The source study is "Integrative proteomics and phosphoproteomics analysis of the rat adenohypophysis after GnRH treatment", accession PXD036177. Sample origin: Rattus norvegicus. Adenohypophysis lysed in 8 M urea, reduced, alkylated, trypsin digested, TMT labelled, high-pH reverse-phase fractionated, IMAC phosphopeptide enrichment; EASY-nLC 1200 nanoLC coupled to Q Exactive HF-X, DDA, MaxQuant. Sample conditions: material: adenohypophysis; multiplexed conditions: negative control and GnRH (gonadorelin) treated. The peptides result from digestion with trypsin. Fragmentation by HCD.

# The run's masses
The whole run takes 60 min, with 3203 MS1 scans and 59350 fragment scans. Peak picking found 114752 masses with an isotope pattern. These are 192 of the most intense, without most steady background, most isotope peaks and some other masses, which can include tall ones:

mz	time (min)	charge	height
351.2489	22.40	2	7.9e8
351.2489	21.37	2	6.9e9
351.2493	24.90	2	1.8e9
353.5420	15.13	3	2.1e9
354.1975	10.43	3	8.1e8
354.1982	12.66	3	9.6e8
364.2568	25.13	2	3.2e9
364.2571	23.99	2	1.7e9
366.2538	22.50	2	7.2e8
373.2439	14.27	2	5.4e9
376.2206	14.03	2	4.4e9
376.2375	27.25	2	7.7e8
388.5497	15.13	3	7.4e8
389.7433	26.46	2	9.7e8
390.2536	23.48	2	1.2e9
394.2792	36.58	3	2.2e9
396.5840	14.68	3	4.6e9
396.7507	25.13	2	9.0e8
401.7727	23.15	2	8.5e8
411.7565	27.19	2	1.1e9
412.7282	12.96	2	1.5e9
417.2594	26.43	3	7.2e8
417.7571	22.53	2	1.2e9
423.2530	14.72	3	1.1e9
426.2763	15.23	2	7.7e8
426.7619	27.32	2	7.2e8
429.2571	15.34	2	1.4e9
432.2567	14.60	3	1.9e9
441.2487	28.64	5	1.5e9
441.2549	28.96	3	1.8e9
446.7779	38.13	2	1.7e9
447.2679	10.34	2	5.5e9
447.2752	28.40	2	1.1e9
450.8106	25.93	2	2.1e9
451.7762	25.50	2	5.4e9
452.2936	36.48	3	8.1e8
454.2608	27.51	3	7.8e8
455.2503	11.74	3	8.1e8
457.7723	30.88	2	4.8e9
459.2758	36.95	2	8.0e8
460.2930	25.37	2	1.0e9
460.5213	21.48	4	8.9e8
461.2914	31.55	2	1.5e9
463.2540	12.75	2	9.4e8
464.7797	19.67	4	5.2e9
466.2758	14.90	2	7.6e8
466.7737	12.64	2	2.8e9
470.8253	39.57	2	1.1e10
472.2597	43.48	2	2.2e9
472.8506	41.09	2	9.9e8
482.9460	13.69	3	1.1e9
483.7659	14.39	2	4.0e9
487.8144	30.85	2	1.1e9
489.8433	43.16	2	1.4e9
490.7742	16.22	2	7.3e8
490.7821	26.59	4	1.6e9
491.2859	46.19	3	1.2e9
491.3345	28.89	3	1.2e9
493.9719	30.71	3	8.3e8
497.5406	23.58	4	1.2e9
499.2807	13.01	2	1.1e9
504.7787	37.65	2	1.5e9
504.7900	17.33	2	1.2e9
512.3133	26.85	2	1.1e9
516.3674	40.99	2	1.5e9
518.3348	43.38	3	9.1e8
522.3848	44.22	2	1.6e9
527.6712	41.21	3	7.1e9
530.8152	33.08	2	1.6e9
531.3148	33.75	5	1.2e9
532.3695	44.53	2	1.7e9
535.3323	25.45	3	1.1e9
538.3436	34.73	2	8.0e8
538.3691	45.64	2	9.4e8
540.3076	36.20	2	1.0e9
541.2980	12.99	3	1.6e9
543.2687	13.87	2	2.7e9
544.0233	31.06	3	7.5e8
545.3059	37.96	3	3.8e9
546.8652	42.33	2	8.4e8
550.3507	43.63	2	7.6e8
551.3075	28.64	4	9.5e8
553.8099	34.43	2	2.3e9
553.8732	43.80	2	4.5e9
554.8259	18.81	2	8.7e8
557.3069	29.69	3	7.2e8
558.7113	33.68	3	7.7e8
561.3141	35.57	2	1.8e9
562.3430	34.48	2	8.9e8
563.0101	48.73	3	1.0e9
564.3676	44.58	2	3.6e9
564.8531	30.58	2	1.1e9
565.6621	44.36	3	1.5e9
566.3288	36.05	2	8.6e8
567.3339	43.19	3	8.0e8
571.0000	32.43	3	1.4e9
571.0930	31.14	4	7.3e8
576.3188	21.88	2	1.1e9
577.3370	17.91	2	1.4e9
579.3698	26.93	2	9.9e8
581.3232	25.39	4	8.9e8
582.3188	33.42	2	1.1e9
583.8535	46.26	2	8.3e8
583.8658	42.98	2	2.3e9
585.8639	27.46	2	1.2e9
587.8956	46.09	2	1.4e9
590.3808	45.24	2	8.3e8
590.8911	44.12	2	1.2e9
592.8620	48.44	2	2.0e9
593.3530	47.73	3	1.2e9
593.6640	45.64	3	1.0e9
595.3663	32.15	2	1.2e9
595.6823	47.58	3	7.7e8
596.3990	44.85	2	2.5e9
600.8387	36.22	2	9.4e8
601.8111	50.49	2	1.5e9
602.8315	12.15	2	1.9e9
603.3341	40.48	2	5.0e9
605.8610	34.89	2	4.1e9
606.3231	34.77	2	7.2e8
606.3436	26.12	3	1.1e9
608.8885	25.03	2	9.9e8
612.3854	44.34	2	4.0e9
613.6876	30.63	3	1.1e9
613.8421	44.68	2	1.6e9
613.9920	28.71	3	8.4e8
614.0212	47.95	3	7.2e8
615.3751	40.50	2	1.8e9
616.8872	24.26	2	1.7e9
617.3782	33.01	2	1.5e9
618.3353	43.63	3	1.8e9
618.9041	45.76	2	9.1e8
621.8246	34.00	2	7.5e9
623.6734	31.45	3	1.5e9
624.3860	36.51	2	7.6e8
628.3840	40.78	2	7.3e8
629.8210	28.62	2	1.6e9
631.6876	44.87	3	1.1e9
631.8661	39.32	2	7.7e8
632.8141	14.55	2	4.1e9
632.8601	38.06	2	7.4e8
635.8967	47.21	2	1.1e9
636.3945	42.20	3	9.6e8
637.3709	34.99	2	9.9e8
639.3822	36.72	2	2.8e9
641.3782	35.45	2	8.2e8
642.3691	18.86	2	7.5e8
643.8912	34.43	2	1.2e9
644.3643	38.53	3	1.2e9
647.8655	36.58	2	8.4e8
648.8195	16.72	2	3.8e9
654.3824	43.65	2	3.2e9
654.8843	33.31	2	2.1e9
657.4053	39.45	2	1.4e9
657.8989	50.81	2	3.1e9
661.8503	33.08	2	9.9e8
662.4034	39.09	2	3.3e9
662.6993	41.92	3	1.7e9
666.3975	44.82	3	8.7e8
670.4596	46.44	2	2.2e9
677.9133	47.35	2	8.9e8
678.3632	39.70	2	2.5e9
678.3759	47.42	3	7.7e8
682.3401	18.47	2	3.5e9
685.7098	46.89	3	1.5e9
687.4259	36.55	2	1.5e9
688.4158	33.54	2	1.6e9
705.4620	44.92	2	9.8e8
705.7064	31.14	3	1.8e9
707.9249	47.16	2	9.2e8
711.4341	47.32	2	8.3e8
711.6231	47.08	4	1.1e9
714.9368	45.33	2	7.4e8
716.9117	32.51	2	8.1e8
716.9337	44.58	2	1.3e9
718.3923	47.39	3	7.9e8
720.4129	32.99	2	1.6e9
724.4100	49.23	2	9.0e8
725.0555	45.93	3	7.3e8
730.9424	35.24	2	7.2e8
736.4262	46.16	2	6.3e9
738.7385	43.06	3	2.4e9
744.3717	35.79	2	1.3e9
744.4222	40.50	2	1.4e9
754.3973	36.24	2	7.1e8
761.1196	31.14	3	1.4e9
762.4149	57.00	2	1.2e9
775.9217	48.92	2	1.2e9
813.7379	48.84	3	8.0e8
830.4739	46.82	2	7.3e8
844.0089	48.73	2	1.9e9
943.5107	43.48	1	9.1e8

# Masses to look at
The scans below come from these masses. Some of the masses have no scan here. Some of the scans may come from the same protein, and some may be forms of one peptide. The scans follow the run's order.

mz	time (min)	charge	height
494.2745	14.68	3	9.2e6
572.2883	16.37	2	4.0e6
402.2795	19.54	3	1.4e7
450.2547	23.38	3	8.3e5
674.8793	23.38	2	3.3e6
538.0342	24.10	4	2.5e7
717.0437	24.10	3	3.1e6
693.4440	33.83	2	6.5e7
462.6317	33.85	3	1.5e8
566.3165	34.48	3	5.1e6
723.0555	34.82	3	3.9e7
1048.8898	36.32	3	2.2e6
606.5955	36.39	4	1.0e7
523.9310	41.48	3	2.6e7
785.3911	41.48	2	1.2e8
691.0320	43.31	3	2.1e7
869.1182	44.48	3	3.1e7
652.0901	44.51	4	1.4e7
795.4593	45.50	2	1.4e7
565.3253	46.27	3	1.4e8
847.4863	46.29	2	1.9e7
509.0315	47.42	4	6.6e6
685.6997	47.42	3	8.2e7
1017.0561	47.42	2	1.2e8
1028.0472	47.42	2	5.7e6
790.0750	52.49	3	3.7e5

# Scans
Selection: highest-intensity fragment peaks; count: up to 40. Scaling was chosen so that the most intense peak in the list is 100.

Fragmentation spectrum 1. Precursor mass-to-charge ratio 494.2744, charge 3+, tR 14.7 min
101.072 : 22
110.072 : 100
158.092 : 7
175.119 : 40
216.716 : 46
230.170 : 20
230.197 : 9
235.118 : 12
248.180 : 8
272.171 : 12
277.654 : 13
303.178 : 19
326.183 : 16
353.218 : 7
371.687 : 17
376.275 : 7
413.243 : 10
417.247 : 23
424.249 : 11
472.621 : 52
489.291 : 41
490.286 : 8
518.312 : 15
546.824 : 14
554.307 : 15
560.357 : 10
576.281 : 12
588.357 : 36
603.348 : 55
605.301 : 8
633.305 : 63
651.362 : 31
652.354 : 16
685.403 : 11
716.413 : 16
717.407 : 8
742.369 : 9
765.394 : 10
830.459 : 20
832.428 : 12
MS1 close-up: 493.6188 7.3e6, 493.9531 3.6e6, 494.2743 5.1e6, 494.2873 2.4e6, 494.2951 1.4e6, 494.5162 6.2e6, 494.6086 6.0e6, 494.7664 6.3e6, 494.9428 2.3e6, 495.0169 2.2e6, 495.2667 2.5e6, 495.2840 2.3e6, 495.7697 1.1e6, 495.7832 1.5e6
Proposed sequence: (+229.16)-TTGVQNPHIER, high
From: mitogen-activated protein kinase kinase (Map2k4, A0A8I5ZS39)
Annotated peaks:
101.072,immonium Q
110.072,immonium H
158.092,y1-NH3+
175.119,y1+
230.170,tag ion
235.118,internal PH
277.654,y4++
326.183,y5++
417.247,y3+
489.291,b3+
554.307,y4+
588.357,b4+
651.362,y5+
716.413,b5+
765.394,y6+
830.459,b6+

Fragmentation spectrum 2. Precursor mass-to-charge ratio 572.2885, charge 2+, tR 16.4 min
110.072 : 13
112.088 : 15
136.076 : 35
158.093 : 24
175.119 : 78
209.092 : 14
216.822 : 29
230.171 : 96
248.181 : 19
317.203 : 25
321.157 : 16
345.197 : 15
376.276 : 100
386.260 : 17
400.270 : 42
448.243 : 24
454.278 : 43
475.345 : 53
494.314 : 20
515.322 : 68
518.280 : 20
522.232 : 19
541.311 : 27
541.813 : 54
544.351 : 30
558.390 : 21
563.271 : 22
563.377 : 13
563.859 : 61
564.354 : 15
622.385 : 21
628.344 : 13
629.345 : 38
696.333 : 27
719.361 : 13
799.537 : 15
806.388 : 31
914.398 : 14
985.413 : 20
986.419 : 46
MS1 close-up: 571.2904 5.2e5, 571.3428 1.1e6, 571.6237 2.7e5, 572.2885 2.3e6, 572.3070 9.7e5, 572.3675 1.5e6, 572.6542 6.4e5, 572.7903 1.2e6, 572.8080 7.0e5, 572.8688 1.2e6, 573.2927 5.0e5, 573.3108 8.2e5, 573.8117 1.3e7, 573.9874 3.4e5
Proposed sequence: (+229.16)-SMPSSSYR, high
From: Ubiquitin-like 7 (Ubl7, A0A8I5ZWS3)
Annotated peaks:
112.088,immonium R-NH3
136.076,immonium Y
158.093,y1-NH3+
175.119,y1+
230.171,tag ion
317.203,b1+
321.157,y2-NH3+
448.243,b2+
696.333,y6+
719.361,b5+
806.388,b6+

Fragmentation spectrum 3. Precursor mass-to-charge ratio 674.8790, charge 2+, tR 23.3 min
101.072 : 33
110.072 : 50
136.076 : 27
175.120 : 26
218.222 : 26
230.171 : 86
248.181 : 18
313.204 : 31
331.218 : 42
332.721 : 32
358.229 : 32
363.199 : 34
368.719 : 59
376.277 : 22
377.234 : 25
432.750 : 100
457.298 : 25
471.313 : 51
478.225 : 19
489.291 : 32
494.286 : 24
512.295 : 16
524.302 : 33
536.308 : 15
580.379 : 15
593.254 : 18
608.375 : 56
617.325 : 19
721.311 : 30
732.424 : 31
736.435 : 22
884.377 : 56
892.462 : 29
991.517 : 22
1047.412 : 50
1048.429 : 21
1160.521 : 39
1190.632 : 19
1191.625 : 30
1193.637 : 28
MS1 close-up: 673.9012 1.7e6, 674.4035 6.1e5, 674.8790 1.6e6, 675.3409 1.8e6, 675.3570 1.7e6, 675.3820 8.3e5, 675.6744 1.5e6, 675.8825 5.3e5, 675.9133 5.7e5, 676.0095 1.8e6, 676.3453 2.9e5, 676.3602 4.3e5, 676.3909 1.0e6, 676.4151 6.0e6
Proposed sequence: (+229.16)-QVC(+57.02)PVC(+57.02)K(+229.16), fairly high
From: E3 ubiquitin-protein ligase RNF185 (Rnf185, Q568Y3)
Annotated peaks:
101.072,immonium Q
230.171,tag ion
358.229,b1+
376.277,y1+
457.298,b2+
536.308,y2+
617.325,b3+
732.424,y4+
892.462,y5+
991.517,y6+
Further peaks fit a co-eluting peptide: (+229.16)-LQHQQLYYQDDSTR (3+, m/z 675.34): y1+ 175.120, y3+ 363.199, b2+ 471.313, y4+ 478.225, y5+ 593.254, b3+ 608.375, y6+ 721.311, b4+ 736.435, y7+ 884.377, y9+ 1160.521

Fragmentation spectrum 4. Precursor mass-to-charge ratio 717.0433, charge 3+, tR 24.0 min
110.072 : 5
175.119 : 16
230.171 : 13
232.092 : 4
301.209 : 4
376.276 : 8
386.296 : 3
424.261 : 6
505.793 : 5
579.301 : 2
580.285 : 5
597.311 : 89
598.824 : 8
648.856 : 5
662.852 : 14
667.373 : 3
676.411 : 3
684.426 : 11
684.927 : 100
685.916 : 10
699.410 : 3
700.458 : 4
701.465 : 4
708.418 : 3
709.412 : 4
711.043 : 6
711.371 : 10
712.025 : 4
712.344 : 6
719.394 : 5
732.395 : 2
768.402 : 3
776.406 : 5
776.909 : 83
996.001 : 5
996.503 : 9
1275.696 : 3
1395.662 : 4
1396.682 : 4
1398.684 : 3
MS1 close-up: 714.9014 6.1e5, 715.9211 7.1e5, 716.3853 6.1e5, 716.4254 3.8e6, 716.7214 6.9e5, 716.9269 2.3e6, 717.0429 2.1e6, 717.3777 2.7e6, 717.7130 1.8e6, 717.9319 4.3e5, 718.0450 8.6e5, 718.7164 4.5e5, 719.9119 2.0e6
Proposed sequence: (+229.16)-MK(+229.16)EYGEQIDPSTHR, high
From: Canopy 2 homolog (Zebrafish) (Cnpy2, A0A8I6APW9)
Annotated peaks:
110.072,immonium H
175.119,y1+
230.171,tag ion
424.261,b3++
505.793,b4++
579.301,y5-H2O+
580.285,y5-NH3+
597.311,y5+
598.824,b6++
662.852,b7++
700.458,b2-H2O+
711.043,parent-H2O+++
711.371,parent-NH3+++
712.344,y6+
719.394,b8++
768.402,b9-NH3++
776.909,b9++

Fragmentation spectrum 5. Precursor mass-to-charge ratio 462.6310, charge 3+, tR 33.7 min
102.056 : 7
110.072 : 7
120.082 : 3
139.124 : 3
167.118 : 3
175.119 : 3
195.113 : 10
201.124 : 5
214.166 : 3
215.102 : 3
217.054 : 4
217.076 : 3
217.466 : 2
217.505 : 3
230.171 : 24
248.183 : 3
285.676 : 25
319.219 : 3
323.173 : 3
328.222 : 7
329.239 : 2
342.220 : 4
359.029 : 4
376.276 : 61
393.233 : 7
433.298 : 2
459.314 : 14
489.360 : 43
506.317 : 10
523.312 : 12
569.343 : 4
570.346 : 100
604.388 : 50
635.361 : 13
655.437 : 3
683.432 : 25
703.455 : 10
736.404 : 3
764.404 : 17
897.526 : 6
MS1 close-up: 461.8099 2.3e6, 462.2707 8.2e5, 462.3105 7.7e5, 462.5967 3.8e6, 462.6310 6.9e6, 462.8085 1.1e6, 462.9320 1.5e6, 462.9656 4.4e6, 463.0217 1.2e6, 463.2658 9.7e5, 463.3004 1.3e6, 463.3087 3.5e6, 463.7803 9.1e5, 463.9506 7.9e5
Proposed sequence: (+229.16)-LEPSQLLK(+229.16), fairly high
From: Titin (Ttn, A0A8I5ZUN3)
Annotated peaks:
102.056,immonium E
230.171,tag ion
376.276,y1+
489.360,y2+
569.343,b3+
897.526,b6+

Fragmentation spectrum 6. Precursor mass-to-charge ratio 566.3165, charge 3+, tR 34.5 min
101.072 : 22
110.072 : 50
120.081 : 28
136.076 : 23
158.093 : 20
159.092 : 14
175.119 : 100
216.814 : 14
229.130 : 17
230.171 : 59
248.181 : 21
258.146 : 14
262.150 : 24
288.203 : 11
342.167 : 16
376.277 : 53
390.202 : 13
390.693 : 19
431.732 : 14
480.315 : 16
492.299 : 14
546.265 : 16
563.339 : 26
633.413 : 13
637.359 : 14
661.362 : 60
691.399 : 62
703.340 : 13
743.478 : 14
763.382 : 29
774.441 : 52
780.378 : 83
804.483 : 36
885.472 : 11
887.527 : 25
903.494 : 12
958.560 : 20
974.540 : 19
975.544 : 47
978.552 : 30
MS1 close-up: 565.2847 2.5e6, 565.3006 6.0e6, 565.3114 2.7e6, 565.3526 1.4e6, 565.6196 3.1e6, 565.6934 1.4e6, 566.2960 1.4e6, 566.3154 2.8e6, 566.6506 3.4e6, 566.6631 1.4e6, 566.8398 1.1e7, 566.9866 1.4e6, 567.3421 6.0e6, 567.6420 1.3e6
Proposed sequence: (+229.16)-YVAQLLPHNEAGR, high
From: Tyrosine-protein kinase receptor (Alk, F1LRZ0)
Annotated peaks:
101.072,immonium Q
110.072,immonium H
136.076,immonium Y
158.093,y1-NH3+
175.119,y1+
230.171,tag ion
342.167,y6++
390.693,y7++
492.299,b2+
546.265,y5+
563.339,b3+
691.399,b4+
780.378,y7+
804.483,b5+

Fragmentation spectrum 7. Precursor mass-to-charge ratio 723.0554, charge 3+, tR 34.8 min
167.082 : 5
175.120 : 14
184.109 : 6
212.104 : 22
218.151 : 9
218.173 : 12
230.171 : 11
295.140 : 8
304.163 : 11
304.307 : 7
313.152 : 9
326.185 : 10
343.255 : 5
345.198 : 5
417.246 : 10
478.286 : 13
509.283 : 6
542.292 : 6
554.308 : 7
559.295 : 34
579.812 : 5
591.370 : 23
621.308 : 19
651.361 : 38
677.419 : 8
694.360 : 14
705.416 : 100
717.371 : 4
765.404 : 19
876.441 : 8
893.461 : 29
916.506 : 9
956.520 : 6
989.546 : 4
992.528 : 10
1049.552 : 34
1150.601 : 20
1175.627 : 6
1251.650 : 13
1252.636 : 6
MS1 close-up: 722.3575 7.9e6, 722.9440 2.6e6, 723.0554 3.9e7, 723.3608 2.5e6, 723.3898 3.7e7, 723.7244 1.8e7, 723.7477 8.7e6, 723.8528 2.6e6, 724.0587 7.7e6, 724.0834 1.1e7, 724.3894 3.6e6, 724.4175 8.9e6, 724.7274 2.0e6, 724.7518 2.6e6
Relative to scan 1, this peptide measures about 686.34 Da heavier. Shared peaks include that scan's y1+, y3+, y4+, y5+, y5++ and y6+. Moved by the same mass: that scan's b3+ to 1175.627 (b9+ here).
Proposed sequence: (+229.16)-FTLNPNTTGVQNPHIER, high
From: mitogen-activated protein kinase kinase (Map2k4, A0A8I5ZS39)
Annotated peaks:
175.120,y1+
184.109,internal NP-CO
212.104,internal NP
230.171,tag ion
295.140,internal PNT-H2O
304.163,y2+
313.152,internal PNT
326.185,y5++
417.246,y3+
478.286,b2+
554.308,y4+
591.370,b3+
651.361,y5+
677.419,a4+
705.416,b4+
765.404,y6+
876.441,y7-NH3+
893.461,y7+
916.506,b6+
992.528,y8+
1049.552,y9+
1150.601,y10+
1175.627,b9+
1251.650,y11+

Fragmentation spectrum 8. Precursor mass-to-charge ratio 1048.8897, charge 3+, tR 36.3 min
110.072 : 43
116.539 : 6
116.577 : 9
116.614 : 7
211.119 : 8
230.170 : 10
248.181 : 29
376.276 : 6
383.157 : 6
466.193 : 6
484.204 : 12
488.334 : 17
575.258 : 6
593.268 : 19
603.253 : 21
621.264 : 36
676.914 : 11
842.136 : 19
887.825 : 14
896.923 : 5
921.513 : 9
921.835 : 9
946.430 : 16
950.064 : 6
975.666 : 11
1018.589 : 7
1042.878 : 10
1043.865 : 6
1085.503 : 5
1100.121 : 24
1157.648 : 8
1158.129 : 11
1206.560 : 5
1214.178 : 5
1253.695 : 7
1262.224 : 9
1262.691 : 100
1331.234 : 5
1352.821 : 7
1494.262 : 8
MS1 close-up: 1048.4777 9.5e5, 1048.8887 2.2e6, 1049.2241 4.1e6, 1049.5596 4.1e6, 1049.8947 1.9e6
Proposed sequence: (+229.16)-EN(-17.03)GVTHPIDYHTTDYVDEIK(+229.16)K(+229.16), very low
From: Synaptic vesicle membrane protein VAT-1 homolog (Vat1, Q3MIE4), if the peptide is right
Annotated peaks:
110.072,immonium H
230.170,tag ion
376.276,y1+
488.334,y4++
676.914,y7++
896.923,b14++
975.666,y4+
1042.878,parent-H2O+++
1085.503,b17++
1206.560,b19++
1352.821,y7+

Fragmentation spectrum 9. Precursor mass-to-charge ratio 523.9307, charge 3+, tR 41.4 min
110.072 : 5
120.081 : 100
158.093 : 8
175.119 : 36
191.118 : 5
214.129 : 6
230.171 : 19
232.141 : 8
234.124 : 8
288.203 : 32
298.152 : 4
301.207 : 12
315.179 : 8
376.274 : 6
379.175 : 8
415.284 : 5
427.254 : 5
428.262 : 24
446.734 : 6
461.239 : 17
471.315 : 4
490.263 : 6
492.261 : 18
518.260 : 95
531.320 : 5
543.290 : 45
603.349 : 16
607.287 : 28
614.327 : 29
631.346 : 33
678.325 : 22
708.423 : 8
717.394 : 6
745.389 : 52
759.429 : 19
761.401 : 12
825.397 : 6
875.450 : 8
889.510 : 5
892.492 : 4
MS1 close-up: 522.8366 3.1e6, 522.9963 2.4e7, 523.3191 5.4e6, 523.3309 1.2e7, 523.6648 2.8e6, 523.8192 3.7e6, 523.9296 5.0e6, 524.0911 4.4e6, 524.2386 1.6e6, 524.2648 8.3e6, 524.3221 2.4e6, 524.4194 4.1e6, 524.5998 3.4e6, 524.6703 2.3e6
Proposed sequence: (+229.16)-AC(+57.02)GLNFADLM(+15.99)GR, high
From: Synaptic vesicle membrane protein VAT-1 homolog (Vat1, Q3MIE4)
Annotated peaks:
120.081,immonium F
158.093,y1-NH3+
175.119,y1+
214.129,y2-H2O+
230.171,tag ion
232.141,y2+
301.207,b1+
315.179,y3-CH4SO+
379.175,y3+
428.262,y4-CH4SO+
461.239,b2+
490.263,a3+
492.261,y4+
518.260,b3+
543.290,y5-CH4SO+
603.349,a4+
607.287,y5+
614.327,y6-CH4SO+
631.346,b4+
678.325,y6+
717.394,a5+
745.389,b5+
761.401,y7-CH4SO+
825.397,y7+

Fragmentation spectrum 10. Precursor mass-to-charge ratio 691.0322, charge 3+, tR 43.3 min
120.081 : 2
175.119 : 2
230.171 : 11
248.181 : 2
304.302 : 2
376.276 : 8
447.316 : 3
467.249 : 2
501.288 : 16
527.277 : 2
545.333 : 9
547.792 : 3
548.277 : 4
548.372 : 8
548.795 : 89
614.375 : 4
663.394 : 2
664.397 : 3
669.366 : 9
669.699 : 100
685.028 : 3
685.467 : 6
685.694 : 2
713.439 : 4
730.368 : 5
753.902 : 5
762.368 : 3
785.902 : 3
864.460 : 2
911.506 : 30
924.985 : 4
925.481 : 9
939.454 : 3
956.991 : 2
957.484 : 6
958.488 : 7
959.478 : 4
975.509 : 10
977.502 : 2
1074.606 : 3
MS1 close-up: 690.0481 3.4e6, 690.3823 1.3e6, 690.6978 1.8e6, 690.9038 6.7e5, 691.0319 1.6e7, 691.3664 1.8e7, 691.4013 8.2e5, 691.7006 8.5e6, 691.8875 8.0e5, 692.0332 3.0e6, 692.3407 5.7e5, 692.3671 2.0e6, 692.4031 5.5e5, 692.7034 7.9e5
Proposed sequence: no peptide assigned

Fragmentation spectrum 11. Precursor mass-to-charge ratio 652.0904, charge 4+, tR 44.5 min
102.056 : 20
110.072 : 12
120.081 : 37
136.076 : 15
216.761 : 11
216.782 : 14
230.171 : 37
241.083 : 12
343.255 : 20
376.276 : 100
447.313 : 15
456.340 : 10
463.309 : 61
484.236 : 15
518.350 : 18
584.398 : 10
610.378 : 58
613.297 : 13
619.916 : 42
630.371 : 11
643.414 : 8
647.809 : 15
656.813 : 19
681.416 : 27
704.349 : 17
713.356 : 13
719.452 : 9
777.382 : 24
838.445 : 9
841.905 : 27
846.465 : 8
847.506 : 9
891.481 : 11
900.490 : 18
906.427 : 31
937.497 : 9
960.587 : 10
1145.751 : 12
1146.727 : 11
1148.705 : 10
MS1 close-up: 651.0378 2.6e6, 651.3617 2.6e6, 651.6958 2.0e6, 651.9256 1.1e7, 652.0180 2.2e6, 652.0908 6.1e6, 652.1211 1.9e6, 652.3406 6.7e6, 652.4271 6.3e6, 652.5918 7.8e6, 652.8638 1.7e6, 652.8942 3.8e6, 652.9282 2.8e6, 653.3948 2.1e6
Proposed sequence: (+229.16)-VDLENHC(+57.02)QSLQEELAFSK(+229.16), high
From: Lamin B2 (Lmnb2, D3ZLC1)
Annotated peaks:
102.056,immonium E
110.072,immonium H
120.081,immonium F
230.171,tag ion
376.276,y1+
463.309,y2+
610.378,y3+
613.297,b8++
647.809,b9-H2O++
656.813,b9++
681.416,y4+
704.349,b10-H2O++
713.356,b10++
777.382,b11++
841.905,b12++
906.427,b13++
937.497,b6+

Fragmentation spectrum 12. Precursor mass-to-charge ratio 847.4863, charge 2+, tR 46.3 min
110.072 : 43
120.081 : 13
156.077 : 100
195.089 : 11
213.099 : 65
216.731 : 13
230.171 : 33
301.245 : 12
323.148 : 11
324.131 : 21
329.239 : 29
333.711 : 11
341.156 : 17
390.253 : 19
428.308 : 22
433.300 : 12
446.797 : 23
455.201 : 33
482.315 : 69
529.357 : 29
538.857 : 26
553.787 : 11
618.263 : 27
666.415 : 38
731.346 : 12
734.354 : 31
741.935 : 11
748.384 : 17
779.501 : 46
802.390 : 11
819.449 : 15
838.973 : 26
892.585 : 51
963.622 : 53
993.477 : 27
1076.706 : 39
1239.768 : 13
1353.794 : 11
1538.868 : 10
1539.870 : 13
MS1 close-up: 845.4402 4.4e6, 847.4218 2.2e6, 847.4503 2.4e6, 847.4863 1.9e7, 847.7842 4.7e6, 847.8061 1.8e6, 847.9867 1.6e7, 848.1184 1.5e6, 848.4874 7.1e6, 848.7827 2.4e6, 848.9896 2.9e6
Proposed sequence: (+229.16)-VVTHLLALYNQGH, high
From: Synaptic vesicle membrane protein VAT-1 homolog (Vat1, Q3MIE4)
Annotated peaks:
110.072,immonium H
156.077,y1+
195.089,y2-H2O+
213.099,y2+
230.171,tag ion
301.245,a1+
323.148,y3-H2O+
324.131,y3-NH3+
329.239,b1+
341.156,y3+
428.308,b2+
446.797,b6++
455.201,y4+
482.315,b7++
529.357,b3+
538.857,b8++
618.263,y5+
666.415,b4+
731.346,y6+
779.501,b5+
802.390,y7+
838.973,parent-NH3++
892.585,b6+
963.622,b7+
1076.706,b8+
1239.768,b9+

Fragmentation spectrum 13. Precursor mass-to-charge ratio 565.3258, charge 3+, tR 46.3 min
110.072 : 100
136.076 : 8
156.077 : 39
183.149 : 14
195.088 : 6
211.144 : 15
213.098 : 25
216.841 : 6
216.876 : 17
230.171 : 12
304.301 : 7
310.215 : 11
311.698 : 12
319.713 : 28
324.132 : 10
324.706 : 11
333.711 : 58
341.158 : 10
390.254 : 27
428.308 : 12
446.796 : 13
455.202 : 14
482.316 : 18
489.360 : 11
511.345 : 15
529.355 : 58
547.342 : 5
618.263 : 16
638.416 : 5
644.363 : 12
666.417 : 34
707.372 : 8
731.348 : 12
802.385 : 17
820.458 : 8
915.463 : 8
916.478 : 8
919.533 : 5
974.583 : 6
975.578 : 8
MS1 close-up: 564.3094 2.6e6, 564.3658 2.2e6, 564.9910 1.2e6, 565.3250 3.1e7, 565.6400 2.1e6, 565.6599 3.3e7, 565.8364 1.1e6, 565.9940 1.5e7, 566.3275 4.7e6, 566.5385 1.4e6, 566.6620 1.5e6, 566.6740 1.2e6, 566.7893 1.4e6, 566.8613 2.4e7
The same neutral mass as scan 12, at another charge and at about the same time. Shared peaks include scan 12's b7++, y1+, y2+, y3+, y4+, y5+, y6+ and y7+.
Proposed sequence: (+229.16)-VVTHLLALYNQGH, high
From: Synaptic vesicle membrane protein VAT-1 homolog (Vat1, Q3MIE4)
Annotated peaks:
110.072,immonium H
136.076,immonium Y
156.077,y1+
195.088,y2-H2O+
213.098,y2+
230.171,tag ion
324.132,y3-NH3+
324.706,b4-H2O++
333.711,b4++
341.158,y3+
390.254,b5++
428.308,b2+
446.796,b6++
455.202,y4+
482.316,b7++
511.345,b3-H2O+
529.355,b3+
618.263,y5+
638.416,a4+
666.417,b4+
731.348,y6+
802.385,y7+
915.463,y8+

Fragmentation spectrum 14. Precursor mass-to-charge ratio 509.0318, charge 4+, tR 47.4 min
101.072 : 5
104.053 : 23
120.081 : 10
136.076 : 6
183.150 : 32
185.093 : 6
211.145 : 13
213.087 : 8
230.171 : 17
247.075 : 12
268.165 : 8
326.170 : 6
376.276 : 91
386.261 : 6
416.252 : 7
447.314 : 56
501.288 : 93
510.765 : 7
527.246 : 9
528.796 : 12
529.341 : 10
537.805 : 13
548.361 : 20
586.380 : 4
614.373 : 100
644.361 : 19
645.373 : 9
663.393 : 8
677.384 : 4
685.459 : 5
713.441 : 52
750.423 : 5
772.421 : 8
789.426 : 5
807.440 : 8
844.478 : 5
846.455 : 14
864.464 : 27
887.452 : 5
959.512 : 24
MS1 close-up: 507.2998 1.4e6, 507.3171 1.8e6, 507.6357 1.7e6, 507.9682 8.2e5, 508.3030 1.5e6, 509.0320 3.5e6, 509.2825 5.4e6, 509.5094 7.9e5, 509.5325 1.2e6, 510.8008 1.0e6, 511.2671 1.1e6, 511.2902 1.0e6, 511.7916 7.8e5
Proposed sequence: (+229.16)-GVDIVMDPLGGSDTAK(+229.16), high
From: Synaptic vesicle membrane protein VAT-1 homolog (Vat1, Q3MIE4)
Annotated peaks:
104.053,immonium M
183.150,internal PL-CO
185.093,internal DP-CO
211.145,internal PL
213.087,internal DP
230.171,tag ion
247.075,internal MD
268.165,internal PLG
326.170,internal DPL
376.276,y1+
386.261,b2+
447.314,y2+
501.288,b3+
527.246,internal PLGGSD
528.796,y9-H2O++
537.805,y9++
548.361,y3+
586.380,a4+
614.373,b4+
645.373,y4-H2O+
663.393,y4+
713.441,b5+
750.423,y5+
789.426,y6-H2O+
807.440,y6+
844.478,b6+
846.455,y7-H2O+
864.464,y7+
959.512,b7+

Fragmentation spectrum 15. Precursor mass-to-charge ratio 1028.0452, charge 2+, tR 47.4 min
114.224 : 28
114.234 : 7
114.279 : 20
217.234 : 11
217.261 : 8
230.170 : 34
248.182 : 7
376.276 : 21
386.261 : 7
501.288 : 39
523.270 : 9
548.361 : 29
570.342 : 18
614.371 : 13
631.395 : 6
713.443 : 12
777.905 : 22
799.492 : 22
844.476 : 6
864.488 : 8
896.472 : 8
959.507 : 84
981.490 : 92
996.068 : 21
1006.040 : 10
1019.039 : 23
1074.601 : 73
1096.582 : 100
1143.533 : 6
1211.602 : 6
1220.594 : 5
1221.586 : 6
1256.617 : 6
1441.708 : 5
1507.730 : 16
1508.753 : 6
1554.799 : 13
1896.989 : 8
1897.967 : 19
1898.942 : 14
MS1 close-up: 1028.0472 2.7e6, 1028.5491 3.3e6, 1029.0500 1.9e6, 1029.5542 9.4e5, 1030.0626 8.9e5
Compared with scan 14, the neutral mass is about 21.98 Da heavier. Shared peaks include that scan's b2+, b3+, b4+, b5+, b6+, b7+, y1+ and y3+.
Proposed sequence: (+229.16)-GVDIVMDPLGGSDTAK(+229.16) with a sodium ion in place of a proton (+21.982 Da); the site is not settled, fairly high
From: Synaptic vesicle membrane protein VAT-1 homolog (Vat1, Q3MIE4)
Annotated peaks:
230.170,tag ion
376.276,y1+
386.261,b2+
501.288,b3+
548.361,y3+
614.371,b4+
713.443,b5+
777.905,y13++
844.476,b6+
959.507,b7+
1019.039,parent-H2O++
1096.582,y9+
1211.602,y10+
1441.708,y12+
1507.730,b13+
1554.799,y13+

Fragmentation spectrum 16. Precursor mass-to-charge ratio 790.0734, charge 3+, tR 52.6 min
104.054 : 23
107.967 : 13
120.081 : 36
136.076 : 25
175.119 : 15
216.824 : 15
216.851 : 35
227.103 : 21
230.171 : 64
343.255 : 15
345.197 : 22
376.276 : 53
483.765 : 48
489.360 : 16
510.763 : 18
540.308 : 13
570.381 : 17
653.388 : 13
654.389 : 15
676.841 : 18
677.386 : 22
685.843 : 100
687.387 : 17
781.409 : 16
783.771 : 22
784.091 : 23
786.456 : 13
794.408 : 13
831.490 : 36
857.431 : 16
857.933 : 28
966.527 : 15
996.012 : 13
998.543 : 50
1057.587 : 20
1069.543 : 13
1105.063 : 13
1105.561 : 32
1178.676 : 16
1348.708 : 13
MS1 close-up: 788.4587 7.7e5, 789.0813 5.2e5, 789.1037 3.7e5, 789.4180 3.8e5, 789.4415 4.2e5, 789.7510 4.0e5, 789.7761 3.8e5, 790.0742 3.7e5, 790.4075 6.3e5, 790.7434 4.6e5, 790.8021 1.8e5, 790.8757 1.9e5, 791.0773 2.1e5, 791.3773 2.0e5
Proposed sequence: (+229.16)-LQESVPDPELIDLIYC(+57.02)GR with a sodium ion in place of a proton (+21.982 Da); the site is not settled, low
From: Ubiquitin-like 7 (Ubl7, A0A8I5ZWS3), if the peptide is right
Annotated peaks:
136.076,immonium Y
175.119,y1+
230.171,tag ion
343.255,b1+
676.841,y11-H2O++
685.843,y11++
687.387,b4+
781.409,y6+
786.456,b5+
998.543,b7+
1105.561,y9-NH3+

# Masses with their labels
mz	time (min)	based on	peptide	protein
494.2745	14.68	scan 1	(+229.16)-TTGVQNPHIER	Map2k4
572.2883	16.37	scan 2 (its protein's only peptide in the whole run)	(+229.16)-SMPSSSYR	Ubl7 (rests on one peptide)
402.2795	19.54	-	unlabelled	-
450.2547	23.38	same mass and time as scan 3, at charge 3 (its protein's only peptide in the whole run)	(+229.16)-QVC(+57.02)PVC(+57.02)K(+229.16)	Rnf185 (rests on one peptide)
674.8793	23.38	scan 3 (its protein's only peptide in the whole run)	(+229.16)-QVC(+57.02)PVC(+57.02)K(+229.16)	Rnf185 (rests on one peptide)
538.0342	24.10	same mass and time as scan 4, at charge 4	(+229.16)-MK(+229.16)EYGEQIDPSTHR	Cnpy2
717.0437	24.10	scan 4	(+229.16)-MK(+229.16)EYGEQIDPSTHR	Cnpy2
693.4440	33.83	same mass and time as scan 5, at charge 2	(+229.16)-LEPSQLLK(+229.16)	Ttn
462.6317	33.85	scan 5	(+229.16)-LEPSQLLK(+229.16)	Ttn
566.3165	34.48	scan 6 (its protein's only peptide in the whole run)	(+229.16)-YVAQLLPHNEAGR	Alk (rests on one peptide)
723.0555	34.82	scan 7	(+229.16)-FTLNPNTTGVQNPHIER	Map2k4
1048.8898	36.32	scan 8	(+229.16)-EN(-17.03)GVTHPIDYHTTDYVDEIK(+229.16)K(+229.16) (only a guess)	Vat1, if the peptide is right
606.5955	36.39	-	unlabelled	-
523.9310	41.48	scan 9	(+229.16)-AC(+57.02)GLNFADLM(+15.99)GR	Vat1
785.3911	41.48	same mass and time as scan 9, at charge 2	(+229.16)-AC(+57.02)GLNFADLM(+15.99)GR	Vat1
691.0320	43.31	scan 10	unlabelled	-
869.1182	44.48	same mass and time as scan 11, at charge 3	(+229.16)-VDLENHC(+57.02)QSLQEELAFSK(+229.16)	Lmnb2
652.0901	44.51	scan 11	(+229.16)-VDLENHC(+57.02)QSLQEELAFSK(+229.16)	Lmnb2
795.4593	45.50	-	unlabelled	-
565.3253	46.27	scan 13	(+229.16)-VVTHLLALYNQGH	Vat1
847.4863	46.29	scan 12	(+229.16)-VVTHLLALYNQGH	Vat1
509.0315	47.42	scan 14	(+229.16)-GVDIVMDPLGGSDTAK(+229.16)	Vat1
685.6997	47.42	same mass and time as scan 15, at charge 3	(+229.16)-GVDIVMDPLGGSDTAK(+229.16) with a sodium ion in place of a proton (+21.982 Da); the site is not settled	Vat1
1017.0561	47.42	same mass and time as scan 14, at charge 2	(+229.16)-GVDIVMDPLGGSDTAK(+229.16)	Vat1
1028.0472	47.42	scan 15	(+229.16)-GVDIVMDPLGGSDTAK(+229.16) with a sodium ion in place of a proton (+21.982 Da); the site is not settled	Vat1
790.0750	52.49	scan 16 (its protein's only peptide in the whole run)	(+229.16)-LQESVPDPELIDLIYC(+57.02)GR plus a sodium ion in place of a proton (+21.982 Da), site not determined (only a guess)	Ubl7, if the peptide is right (rests on one peptide)

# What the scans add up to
- Scans 1 and 7: 2 peptides of mitogen-activated protein kinase kinase (Map2k4, A0A8I5ZS39). These scans cover residues 57-73 of its 422 residues.
- Scans 9, 12, 13, 14 and 15: 3 peptides of Synaptic vesicle membrane protein VAT-1 homolog (Vat1, Q3MIE4). These scans cover residues 96-107, 267-282 and 352-364 of its 404 residues. Scan 8 may belong here too.